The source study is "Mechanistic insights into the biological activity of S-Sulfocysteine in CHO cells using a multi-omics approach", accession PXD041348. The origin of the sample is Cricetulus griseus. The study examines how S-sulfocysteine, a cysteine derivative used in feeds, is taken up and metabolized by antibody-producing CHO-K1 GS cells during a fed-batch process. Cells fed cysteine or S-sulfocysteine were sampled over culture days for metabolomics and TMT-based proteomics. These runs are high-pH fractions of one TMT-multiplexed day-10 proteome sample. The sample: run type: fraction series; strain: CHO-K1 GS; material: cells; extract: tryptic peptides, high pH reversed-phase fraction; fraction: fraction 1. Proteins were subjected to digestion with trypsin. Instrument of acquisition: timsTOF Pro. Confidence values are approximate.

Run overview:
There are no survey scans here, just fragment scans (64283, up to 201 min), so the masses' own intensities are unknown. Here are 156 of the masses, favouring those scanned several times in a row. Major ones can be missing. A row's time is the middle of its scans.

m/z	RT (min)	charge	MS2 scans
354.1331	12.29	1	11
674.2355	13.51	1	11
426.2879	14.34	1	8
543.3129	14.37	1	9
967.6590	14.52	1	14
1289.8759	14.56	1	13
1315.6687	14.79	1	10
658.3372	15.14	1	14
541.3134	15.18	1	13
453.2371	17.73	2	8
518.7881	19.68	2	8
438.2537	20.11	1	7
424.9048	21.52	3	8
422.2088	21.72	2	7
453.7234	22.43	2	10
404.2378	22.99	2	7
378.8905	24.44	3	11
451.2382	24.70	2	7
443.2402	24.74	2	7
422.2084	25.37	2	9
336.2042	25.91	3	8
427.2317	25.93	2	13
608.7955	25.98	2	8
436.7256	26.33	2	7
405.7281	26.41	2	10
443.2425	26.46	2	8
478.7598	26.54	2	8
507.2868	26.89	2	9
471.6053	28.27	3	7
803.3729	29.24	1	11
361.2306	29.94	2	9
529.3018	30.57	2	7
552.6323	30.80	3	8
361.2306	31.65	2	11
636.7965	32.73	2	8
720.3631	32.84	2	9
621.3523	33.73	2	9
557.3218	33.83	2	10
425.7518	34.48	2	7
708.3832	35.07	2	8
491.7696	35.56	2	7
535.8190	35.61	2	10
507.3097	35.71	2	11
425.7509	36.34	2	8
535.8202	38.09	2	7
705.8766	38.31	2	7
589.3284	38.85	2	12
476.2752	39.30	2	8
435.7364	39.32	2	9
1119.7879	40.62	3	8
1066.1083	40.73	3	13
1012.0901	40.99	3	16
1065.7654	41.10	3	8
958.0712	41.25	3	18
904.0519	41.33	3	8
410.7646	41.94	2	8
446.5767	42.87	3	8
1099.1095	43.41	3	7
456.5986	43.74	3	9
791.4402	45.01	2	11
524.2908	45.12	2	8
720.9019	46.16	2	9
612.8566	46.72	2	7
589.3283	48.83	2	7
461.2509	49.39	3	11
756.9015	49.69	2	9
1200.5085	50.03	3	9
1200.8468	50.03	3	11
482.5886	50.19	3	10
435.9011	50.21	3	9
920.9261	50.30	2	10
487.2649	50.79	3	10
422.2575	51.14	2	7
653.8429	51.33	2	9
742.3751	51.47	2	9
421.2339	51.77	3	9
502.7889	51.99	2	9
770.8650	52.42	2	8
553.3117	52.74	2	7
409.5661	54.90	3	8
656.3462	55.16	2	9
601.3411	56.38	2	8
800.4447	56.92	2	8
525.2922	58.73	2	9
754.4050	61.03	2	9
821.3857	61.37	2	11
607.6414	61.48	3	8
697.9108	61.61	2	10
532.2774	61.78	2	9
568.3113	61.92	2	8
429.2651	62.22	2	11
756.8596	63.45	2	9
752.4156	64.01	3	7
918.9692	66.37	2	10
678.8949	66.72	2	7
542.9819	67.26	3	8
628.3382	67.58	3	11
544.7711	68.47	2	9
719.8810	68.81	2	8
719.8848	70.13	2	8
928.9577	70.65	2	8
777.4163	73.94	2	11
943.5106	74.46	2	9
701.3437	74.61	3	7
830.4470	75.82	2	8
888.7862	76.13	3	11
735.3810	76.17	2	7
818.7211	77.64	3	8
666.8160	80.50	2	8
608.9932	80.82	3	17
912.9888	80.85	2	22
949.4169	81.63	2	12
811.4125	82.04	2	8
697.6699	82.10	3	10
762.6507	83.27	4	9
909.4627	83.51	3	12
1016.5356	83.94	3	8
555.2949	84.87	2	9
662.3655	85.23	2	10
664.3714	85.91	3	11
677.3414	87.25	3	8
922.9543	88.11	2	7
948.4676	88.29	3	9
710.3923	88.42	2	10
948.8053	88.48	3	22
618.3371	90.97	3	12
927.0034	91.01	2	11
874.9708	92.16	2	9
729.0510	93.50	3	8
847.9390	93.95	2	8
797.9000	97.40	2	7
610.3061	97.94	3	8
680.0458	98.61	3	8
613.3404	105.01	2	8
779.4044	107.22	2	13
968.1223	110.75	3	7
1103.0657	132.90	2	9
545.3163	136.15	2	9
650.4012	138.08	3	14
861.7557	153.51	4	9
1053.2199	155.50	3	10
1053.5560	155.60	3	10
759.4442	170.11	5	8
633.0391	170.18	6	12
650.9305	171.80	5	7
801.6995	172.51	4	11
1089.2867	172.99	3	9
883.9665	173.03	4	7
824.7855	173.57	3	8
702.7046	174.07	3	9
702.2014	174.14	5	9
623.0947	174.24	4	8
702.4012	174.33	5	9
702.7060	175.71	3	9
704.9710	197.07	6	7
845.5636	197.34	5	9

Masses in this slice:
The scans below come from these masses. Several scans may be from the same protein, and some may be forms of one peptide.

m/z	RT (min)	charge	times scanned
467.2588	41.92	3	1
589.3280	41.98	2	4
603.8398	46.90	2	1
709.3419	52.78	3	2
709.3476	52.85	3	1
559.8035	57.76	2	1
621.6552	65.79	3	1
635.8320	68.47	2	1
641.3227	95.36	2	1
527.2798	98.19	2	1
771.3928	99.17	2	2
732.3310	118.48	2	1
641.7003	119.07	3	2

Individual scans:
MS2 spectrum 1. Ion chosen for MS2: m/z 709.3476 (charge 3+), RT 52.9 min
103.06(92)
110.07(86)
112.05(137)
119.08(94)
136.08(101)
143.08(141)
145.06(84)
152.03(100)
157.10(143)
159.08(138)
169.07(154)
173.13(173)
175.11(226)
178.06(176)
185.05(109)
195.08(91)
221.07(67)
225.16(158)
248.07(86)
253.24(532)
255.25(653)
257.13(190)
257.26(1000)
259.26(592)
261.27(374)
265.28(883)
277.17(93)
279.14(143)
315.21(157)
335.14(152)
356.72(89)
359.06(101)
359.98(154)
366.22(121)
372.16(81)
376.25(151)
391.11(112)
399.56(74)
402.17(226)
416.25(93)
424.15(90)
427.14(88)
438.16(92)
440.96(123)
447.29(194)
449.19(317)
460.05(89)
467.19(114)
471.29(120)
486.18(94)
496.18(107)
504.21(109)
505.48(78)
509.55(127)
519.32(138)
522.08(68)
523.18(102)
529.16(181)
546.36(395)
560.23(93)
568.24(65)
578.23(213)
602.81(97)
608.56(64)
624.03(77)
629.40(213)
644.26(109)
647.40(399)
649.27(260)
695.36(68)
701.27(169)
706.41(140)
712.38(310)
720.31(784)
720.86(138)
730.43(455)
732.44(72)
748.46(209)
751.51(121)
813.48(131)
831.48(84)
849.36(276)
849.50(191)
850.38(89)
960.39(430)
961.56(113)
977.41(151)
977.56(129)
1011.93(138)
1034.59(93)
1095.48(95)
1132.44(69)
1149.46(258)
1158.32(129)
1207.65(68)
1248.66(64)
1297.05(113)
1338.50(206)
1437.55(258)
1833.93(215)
Best match: (tmtpro)-AAVTTTQGDQEAAENC(cam)R
Est. probability: 90%
Fragment assignments: 376.25 = b1; 447.29 = b2; 449.19 = y3; 546.36 = b3; 560.23 = y4-H2O; 578.23 = y4; 629.40 = b4-H2O; 647.40 = b4; 649.27 = y5; 720.31 = y6; 730.43 = b5-H2O; 748.46 = b5; 831.48 = b6-H2O; 849.36 = y7; 849.50 = b6; 960.39 = y8-NH3; 977.41 = y8; 977.56 = b7; 1034.59 = b8; 1132.44 = y10-NH3; 1149.46 = y10

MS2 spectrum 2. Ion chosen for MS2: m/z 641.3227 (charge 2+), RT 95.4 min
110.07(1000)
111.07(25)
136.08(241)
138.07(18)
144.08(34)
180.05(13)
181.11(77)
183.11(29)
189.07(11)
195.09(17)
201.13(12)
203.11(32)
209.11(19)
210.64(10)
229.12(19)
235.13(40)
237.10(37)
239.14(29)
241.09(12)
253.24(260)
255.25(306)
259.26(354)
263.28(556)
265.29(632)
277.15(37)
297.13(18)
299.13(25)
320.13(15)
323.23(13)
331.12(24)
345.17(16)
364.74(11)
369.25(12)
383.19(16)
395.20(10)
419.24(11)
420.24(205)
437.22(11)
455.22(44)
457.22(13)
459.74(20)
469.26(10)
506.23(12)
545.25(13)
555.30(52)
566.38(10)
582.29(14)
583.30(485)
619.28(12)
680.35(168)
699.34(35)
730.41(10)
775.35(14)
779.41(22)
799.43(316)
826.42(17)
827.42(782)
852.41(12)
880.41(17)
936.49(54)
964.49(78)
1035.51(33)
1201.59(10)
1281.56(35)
Best match: (tmtpro)-DYPFHAEV
Est. probability: 98%
Fragment assignments: 110.07 = imm. H; 111.07 = imm. H isotope; 136.08 = imm. Y; 229.12 = y2-H2O; 420.24 = b1; 437.22 = y4-H2O; 455.22 = y4; 545.25 = int. YPFH; 555.30 = a2; 583.30 = b2; 680.35 = b3; 699.34 = y6; 799.43 = a4; 827.42 = b4; 964.49 = b5; 1035.51 = b6

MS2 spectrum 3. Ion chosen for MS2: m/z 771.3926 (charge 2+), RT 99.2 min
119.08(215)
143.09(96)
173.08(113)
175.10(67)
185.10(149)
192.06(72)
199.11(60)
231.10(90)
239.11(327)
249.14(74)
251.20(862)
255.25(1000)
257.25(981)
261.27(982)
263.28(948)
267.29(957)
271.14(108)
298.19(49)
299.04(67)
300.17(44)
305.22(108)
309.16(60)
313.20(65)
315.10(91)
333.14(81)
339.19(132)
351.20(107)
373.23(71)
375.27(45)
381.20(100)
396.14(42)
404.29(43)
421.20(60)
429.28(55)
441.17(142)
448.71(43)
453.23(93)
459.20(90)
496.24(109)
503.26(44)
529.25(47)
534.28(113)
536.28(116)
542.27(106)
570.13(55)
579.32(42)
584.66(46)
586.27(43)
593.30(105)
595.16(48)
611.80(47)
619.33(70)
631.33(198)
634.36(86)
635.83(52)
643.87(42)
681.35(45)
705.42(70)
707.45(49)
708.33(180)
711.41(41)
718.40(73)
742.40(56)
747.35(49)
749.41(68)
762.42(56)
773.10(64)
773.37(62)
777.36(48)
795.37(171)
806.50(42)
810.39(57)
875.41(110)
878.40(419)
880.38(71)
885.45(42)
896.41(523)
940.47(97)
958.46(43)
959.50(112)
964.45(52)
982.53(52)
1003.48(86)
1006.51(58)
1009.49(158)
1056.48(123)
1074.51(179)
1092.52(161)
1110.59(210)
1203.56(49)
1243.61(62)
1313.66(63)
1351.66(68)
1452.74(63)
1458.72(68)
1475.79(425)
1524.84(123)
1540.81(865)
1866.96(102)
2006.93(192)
Best match: (tmtpro)-AC(cam)GDSTLTQITA
Est. probability: 85%
Alternatives: anything else - 15%
Fragment assignments: 305.22 = cleaved tag; 536.28 = b2; 593.30 = b3; 708.33 = b4; 777.36 = b5-H2O; 795.37 = b5; 878.40 = b6-H2O; 896.41 = b6; 1006.51 = y10; 1009.49 = b7; 1092.52 = b8-H2O; 1351.66 = b10; 1452.74 = b11

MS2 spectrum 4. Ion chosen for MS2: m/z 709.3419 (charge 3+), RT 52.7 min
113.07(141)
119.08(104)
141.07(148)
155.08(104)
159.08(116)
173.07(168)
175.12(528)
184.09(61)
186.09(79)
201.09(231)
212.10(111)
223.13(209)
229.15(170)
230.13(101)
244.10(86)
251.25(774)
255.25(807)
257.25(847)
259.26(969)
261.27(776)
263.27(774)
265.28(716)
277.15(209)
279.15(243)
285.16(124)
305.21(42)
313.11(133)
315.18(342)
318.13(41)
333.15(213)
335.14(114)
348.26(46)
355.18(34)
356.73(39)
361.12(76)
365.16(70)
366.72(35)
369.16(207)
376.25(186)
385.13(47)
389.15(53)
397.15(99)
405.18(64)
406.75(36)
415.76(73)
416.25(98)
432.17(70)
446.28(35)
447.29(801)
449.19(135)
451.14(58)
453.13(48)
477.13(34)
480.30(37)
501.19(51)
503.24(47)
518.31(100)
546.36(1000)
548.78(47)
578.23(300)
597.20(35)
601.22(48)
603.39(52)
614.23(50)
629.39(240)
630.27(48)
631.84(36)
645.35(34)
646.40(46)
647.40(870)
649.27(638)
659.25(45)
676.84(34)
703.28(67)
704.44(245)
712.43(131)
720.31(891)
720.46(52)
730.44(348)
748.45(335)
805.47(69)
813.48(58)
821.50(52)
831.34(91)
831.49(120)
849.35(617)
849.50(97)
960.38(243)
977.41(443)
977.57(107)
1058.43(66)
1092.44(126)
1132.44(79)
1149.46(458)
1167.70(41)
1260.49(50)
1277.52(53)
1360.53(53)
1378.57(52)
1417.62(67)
The same precursor as scan 1 and at about the same time. Shared peaks include scan 1's b7, y3, y4, y5, y6, y7, y8 and y10.
Best match: (tmtpro)-AAVTTTQGDQEAAENC(cam)R
Est. probability: 99%
Fragment assignments: 175.12 = y1; 186.09 = int. QG; 318.13 = y2-NH3; 335.14 = y2; 348.26 = a1; 376.25 = b1; 447.29 = b2; 449.19 = y3; 546.36 = b3; 578.23 = y4; 629.39 = b4-H2O; 647.40 = b4; 649.27 = y5; 703.28 = y6-NH3; 720.31 = y6; 720.46 = a5; 730.44 = b5-H2O; 748.45 = b5; 821.50 = a6; 831.34 = y7-H2O; 831.49 = b6-H2O; 849.35 = y7; 849.50 = b6; 960.38 = y8-NH3; 977.41 = y8; 977.57 = b7; 1092.44 = y9; 1132.44 = y10-NH3; 1149.46 = y10; 1260.49 = y11-NH3; 1277.52 = y11; 1378.57 = y12

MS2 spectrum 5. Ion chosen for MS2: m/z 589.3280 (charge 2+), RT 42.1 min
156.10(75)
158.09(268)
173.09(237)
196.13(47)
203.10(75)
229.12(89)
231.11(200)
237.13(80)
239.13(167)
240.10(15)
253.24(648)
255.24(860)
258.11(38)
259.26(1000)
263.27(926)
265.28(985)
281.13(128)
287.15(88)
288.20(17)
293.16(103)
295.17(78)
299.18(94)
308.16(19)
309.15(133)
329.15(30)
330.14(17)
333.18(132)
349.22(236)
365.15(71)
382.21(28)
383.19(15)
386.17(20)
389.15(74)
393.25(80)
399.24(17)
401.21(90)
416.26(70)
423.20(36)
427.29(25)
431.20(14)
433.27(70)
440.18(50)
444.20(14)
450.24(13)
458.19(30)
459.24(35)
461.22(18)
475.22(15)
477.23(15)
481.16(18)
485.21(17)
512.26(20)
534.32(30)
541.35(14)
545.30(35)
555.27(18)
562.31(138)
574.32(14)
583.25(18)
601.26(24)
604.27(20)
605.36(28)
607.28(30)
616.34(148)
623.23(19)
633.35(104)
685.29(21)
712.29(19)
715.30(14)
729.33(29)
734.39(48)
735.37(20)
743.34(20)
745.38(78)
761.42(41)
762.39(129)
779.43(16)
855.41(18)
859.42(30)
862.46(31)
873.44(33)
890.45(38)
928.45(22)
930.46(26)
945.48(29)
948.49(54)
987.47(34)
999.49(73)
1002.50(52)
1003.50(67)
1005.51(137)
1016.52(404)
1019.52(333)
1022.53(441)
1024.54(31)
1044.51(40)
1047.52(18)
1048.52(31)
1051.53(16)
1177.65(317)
Best match: (tmtpro)-QEAEQLR
Est. probability: 90%
Fragment assignments: 158.09 = y1-NH3; 288.20 = y2; 416.26 = y3; 433.27 = b1; 534.32 = a2; 545.30 = y4; 562.31 = b2; 605.36 = a3; 616.34 = y5; 633.35 = b3; 745.38 = y6; 762.39 = b4; 862.46 = a5; 890.45 = b5; 1177.65 = precursor

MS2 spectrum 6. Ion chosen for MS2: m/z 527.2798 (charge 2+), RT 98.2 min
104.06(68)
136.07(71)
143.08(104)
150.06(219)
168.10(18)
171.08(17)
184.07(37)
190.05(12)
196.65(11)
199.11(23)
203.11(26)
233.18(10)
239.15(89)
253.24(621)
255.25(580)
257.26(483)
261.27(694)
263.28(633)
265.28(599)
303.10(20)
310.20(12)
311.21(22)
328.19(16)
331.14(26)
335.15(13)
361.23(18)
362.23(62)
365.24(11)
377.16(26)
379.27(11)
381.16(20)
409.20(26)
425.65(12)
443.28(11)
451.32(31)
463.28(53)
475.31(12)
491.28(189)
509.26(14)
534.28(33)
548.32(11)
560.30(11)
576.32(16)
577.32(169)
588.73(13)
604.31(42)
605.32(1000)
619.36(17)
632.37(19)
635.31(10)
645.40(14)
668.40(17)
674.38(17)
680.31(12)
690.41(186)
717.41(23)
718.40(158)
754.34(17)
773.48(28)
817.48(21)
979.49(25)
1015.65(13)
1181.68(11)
Best match: (tmtpro)-GENLVSM
Est. probability: 98%
Fragment assignments: 104.06 = imm. M; 150.06 = y1; 362.23 = b1; 463.28 = a2; 491.28 = b2; 577.32 = a3; 605.32 = b3; 690.41 = a4; 718.40 = b4; 817.48 = b5

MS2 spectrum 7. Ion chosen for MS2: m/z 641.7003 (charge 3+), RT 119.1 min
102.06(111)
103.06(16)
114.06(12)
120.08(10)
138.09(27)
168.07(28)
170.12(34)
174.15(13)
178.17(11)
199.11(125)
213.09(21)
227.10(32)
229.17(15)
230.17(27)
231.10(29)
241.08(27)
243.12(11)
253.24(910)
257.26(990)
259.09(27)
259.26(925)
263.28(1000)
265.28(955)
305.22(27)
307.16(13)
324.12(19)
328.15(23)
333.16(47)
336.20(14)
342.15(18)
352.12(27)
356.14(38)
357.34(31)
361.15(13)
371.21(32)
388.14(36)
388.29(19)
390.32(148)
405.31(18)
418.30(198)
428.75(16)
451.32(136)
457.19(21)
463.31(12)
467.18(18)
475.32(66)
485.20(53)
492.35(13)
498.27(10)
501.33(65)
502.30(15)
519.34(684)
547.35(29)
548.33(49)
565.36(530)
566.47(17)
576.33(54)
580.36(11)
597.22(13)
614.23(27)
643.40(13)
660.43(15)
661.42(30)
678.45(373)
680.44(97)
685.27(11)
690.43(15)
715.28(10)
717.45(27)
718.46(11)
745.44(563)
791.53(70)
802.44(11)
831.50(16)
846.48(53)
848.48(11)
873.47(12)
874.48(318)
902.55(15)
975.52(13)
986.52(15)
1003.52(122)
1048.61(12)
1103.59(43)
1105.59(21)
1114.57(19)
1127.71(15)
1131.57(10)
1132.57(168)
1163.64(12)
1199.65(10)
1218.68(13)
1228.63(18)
Best match: (tmtpro)-LTPEEEEILNK(tmtpro)
Est. probability: 99%
Fragment assignments: 102.06 = imm. E; 356.14 = int. PEE; 388.14 = int. EEE; 418.30 = b1; 451.32 = y1; 457.19 = int. TPEE; 501.33 = b2-H2O; 519.34 = b2; 547.35 = y2-H2O; 548.33 = y2-NH3; 565.36 = y2; 614.23 = int. PEEEE; 660.43 = y3-H2O; 661.42 = y3-NH3; 678.45 = y3; 717.45 = a4; 745.44 = b4; 791.53 = y4; 846.48 = a5; 874.48 = b5; 902.55 = y5-H2O; 1003.52 = b6; 1114.57 = b7-H2O; 1132.57 = b7

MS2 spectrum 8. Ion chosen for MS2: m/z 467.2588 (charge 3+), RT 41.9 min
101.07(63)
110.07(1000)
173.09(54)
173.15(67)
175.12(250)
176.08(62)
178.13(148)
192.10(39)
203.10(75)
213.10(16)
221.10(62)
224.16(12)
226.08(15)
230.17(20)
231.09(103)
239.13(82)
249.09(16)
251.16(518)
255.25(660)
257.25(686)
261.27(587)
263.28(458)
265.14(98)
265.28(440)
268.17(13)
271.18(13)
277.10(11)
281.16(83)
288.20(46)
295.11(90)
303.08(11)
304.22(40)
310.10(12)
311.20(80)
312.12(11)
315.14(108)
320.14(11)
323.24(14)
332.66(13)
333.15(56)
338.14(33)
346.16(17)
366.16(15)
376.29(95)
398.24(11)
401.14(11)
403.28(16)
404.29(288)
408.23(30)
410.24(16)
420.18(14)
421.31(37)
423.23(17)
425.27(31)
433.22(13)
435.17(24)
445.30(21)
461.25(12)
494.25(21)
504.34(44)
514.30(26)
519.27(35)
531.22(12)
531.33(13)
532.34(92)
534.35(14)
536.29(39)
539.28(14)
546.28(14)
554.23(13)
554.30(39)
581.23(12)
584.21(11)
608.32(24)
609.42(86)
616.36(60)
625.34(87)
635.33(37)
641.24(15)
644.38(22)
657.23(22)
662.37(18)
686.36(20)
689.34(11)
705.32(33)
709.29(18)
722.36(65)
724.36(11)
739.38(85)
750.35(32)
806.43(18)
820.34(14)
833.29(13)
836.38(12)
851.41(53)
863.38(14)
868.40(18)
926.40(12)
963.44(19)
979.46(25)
Best match: (tmtpro)-VQENAEHIR
Est. probability: 99%
Fragment assignments: 101.07 = imm. Q; 110.07 = imm. H; 175.12 = y1; 271.18 = y2-NH3; 288.20 = y2; 320.14 = int. AEH-H2O; 338.14 = int. AEH; 376.29 = a1; 404.29 = b1; 408.23 = y3-NH3; 461.25 = precursor-H2O^3; 504.34 = a2; 532.34 = b2; 536.29 = y4-H2O; 554.30 = y4; 608.32 = y5-NH3; 625.34 = y5; 722.36 = y6-NH3; 739.38 = y6; 851.41 = y7-NH3; 979.46 = y8-NH3

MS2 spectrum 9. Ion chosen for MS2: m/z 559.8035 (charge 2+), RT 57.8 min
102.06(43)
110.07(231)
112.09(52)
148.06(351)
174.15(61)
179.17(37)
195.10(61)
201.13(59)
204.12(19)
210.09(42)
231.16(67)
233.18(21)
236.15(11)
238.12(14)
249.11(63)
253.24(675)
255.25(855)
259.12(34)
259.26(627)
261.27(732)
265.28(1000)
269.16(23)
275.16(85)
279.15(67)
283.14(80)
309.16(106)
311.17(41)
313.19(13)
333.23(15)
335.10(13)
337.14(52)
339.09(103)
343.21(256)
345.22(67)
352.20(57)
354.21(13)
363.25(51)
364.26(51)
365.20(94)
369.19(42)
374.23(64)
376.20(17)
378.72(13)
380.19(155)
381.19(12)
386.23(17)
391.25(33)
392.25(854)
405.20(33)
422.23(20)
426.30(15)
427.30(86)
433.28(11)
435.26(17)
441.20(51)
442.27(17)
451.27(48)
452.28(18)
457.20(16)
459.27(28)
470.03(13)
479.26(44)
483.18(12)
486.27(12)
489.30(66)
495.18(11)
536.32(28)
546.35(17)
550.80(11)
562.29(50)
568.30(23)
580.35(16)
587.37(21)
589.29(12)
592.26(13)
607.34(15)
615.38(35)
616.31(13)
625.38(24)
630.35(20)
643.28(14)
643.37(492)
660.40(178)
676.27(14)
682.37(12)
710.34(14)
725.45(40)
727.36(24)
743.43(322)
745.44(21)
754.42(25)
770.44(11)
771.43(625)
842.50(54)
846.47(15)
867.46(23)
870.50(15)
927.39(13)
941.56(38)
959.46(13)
Best match: (tmtpro)-SPPGQVTE
Est. probability: 95%
Fragment assignments: 102.06 = imm. E; 148.06 = y1; 249.11 = y2; 364.26 = a1; 380.19 = int. PPGQ; 392.25 = b1; 479.26 = int. PPGQV; 489.30 = b2; 550.80 = precursor-H2O^2; 643.37 = b4; 710.34 = y7-NH3; 727.36 = y7; 743.43 = a5; 771.43 = b5; 842.50 = a6; 870.50 = b6

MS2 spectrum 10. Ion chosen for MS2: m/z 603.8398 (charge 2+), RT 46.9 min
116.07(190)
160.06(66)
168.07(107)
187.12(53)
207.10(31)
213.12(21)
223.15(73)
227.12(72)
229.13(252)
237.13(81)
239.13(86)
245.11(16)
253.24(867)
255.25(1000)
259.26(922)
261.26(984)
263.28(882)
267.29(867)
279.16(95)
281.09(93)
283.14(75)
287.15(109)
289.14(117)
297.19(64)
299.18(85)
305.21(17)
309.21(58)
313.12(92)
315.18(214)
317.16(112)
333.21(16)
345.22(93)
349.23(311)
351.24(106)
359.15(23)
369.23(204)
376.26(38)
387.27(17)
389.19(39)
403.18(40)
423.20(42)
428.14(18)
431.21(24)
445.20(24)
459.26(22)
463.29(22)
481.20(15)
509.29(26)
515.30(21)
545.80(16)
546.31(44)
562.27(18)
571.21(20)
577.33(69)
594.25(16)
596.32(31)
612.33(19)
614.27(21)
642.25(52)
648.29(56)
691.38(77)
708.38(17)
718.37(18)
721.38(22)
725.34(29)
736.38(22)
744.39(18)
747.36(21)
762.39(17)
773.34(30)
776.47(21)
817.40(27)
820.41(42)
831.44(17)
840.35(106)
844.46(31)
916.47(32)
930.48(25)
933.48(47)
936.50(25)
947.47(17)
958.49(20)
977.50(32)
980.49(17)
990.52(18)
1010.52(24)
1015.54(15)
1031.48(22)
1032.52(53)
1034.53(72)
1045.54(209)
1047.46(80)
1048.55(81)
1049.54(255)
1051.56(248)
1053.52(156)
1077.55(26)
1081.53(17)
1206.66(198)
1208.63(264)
Best match: (tmtpro)-ASNNELVR
Est. probability: 60%
Alternatives: anything else - 40%
Fragment assignments: 305.21 = cleaved tag; 387.27 = y3; 463.29 = b2; 577.33 = b3; 691.38 = b4; 744.39 = y6; 820.41 = b5; 831.44 = y7; 916.47 = b6-NH3; 933.48 = b6; 1015.54 = b7-NH3

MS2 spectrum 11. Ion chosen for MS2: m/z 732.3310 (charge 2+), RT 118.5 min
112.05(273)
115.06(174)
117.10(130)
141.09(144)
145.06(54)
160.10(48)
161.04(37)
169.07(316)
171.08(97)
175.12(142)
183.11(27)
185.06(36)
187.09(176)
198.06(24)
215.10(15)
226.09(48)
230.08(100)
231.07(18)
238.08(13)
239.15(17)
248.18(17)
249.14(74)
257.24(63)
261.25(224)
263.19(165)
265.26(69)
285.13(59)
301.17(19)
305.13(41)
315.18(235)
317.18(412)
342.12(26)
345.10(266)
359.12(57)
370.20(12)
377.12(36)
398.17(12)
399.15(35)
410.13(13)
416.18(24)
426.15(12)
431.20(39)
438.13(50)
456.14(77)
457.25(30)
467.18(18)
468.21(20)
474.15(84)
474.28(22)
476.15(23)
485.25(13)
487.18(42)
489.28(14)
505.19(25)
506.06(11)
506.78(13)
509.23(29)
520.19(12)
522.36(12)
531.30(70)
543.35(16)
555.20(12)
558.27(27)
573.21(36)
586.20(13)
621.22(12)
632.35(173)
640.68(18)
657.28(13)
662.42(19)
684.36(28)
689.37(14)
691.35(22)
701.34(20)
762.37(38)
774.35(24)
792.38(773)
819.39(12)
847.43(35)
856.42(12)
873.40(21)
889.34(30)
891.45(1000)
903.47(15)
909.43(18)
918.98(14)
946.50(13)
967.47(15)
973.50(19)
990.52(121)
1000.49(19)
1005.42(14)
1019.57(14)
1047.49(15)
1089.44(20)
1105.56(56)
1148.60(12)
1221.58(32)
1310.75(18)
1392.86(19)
Best match: (ac)-SGGDDVVC(cam)TGWLR
Est. probability: 99%
Fragment assignments: 175.12 = y1; 230.08 = int. GGD; 345.10 = int. GGDD; 359.12 = b4; 456.14 = b5-H2O; 457.25 = y3-NH3; 474.15 = b5; 474.28 = y3; 531.30 = y4; 555.20 = b6-H2O; 573.21 = b6; 632.35 = y5; 792.38 = y6; 891.45 = y7; 973.50 = y8-NH3; 990.52 = y8; 1105.56 = y9

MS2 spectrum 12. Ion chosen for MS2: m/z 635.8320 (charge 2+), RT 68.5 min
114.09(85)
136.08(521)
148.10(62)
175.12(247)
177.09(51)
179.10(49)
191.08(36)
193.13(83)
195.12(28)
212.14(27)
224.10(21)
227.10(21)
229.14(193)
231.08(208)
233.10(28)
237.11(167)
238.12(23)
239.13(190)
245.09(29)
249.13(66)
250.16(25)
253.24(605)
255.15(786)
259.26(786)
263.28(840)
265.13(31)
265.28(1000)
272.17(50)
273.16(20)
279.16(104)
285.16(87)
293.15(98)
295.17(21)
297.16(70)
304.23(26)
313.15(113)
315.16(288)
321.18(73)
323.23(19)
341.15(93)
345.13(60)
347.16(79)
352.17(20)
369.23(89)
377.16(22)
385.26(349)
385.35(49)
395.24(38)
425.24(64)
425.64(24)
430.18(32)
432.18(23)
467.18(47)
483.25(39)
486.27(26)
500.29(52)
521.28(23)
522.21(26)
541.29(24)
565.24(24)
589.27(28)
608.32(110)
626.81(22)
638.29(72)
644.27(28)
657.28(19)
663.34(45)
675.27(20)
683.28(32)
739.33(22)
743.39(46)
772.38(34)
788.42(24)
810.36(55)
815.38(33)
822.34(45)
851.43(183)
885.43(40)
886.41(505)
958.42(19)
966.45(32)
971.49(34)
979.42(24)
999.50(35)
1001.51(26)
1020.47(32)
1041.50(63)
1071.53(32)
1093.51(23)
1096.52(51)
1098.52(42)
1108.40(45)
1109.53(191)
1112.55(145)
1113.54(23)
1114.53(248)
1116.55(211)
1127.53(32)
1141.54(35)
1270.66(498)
Best match: (tmtpro)-DSTYDLPR
Est. probability: 98%
Fragment assignments: 136.08 = imm. Y; 175.12 = y1; 385.26 = y3; 483.25 = y4-NH3; 500.29 = y4; 608.32 = b3; 663.34 = y5; 851.43 = y7; 886.41 = b5; 999.50 = b6; 1270.66 = precursor

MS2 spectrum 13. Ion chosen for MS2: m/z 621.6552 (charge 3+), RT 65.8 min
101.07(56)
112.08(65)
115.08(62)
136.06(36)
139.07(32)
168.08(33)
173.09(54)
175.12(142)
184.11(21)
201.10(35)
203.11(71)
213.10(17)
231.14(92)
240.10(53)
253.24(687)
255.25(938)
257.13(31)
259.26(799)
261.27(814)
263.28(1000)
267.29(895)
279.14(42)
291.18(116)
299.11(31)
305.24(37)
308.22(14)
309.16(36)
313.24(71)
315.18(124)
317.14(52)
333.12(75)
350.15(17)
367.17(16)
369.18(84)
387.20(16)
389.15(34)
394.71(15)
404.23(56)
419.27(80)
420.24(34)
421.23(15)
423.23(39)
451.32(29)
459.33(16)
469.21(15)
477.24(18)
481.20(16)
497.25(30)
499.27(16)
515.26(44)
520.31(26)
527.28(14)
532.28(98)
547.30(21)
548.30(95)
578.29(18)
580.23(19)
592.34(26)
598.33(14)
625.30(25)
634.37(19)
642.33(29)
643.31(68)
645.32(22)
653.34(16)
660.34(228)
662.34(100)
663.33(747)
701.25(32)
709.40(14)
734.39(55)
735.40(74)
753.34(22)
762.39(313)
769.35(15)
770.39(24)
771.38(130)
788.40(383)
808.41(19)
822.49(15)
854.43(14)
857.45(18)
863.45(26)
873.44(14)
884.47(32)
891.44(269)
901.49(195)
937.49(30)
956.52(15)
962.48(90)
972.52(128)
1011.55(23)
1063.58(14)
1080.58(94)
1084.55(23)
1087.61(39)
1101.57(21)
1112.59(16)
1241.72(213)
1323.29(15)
Best match: (tmtpro)-NEDVEALQQQQTR
Est. probability: 99%
Fragment assignments: 101.07 = imm. Q; 175.12 = y1; 387.20 = y3-NH3; 394.71 = y6^2; 404.23 = y3; 515.26 = y4-NH3; 520.31 = a2; 532.28 = y4; 548.30 = b2; 642.33 = y5-H2O; 643.31 = y5-NH3; 645.32 = b3-H2O; 660.34 = y5; 663.33 = b3; 762.39 = b4; 770.39 = y6-H2O; 771.38 = y6-NH3; 788.40 = y6; 863.45 = a5; 873.44 = b5-H2O; 884.47 = y7-NH3; 891.44 = b5; 901.49 = y7; 962.48 = b6; 972.52 = y8; 1084.55 = y9-NH3; 1101.57 = y9

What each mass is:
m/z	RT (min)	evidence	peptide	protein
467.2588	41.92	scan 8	(tmtpro)-VQENAEHIR	Noc2l
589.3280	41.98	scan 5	(tmtpro)-QEAEQLR	Gnb2
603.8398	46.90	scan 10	(tmtpro)-ASNNELVR (uncertain)	Rps8, if the peptide is right
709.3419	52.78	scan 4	(tmtpro)-AAVTTTQGDQEAAENC(cam)R	Noc2l
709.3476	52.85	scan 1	(tmtpro)-AAVTTTQGDQEAAENC(cam)R	Noc2l
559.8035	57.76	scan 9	(tmtpro)-SPPGQVTE	Akr1b1
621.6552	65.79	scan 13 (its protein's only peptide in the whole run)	(tmtpro)-NEDVEALQQQQTR	Rilpl1 (rests on one peptide)
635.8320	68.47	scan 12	(tmtpro)-DSTYDLPR	Gab2
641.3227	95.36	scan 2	(tmtpro)-DYPFHAEV	Akr1b1
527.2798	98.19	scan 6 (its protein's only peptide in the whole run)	(tmtpro)-GENLVSM	Snrpb (rests on one peptide)
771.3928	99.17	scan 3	(tmtpro)-AC(cam)GDSTLTQITA	Gnb2
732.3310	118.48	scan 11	(ac)-SGGDDVVC(cam)TGWLR	Gab2
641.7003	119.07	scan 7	(tmtpro)-LTPEEEEILNK(tmtpro)	Rps8

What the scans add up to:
- Scans 1, 4 and 8: 2 peptides of NOC2 like nucleolar associated transcriptional repressor (Noc2l, G3IJ36). These scans cover residues 180-196 and 578-586 of its 748 residues.
- Scans 2 and 9: 2 peptides of aldose reductase (Akr1b1, G3HH30). These scans cover residues 23-30 and 309-316 of its 316 residues.
- Scans 3 and 5: 2 peptides of Guanine nucleotide binding protein (G protein), beta 2 (Gnb2, A0A8C2MIA9). These scans cover residues 50-56 and 65-76 of its 381 residues.
- Scans 11 and 12: 2 peptides of GRB2-associated-binding protein 2 isoform X3 (Gab2, A0A9J7FPW0). These scans cover residues 2-14 and 259-266 of its 663 residues.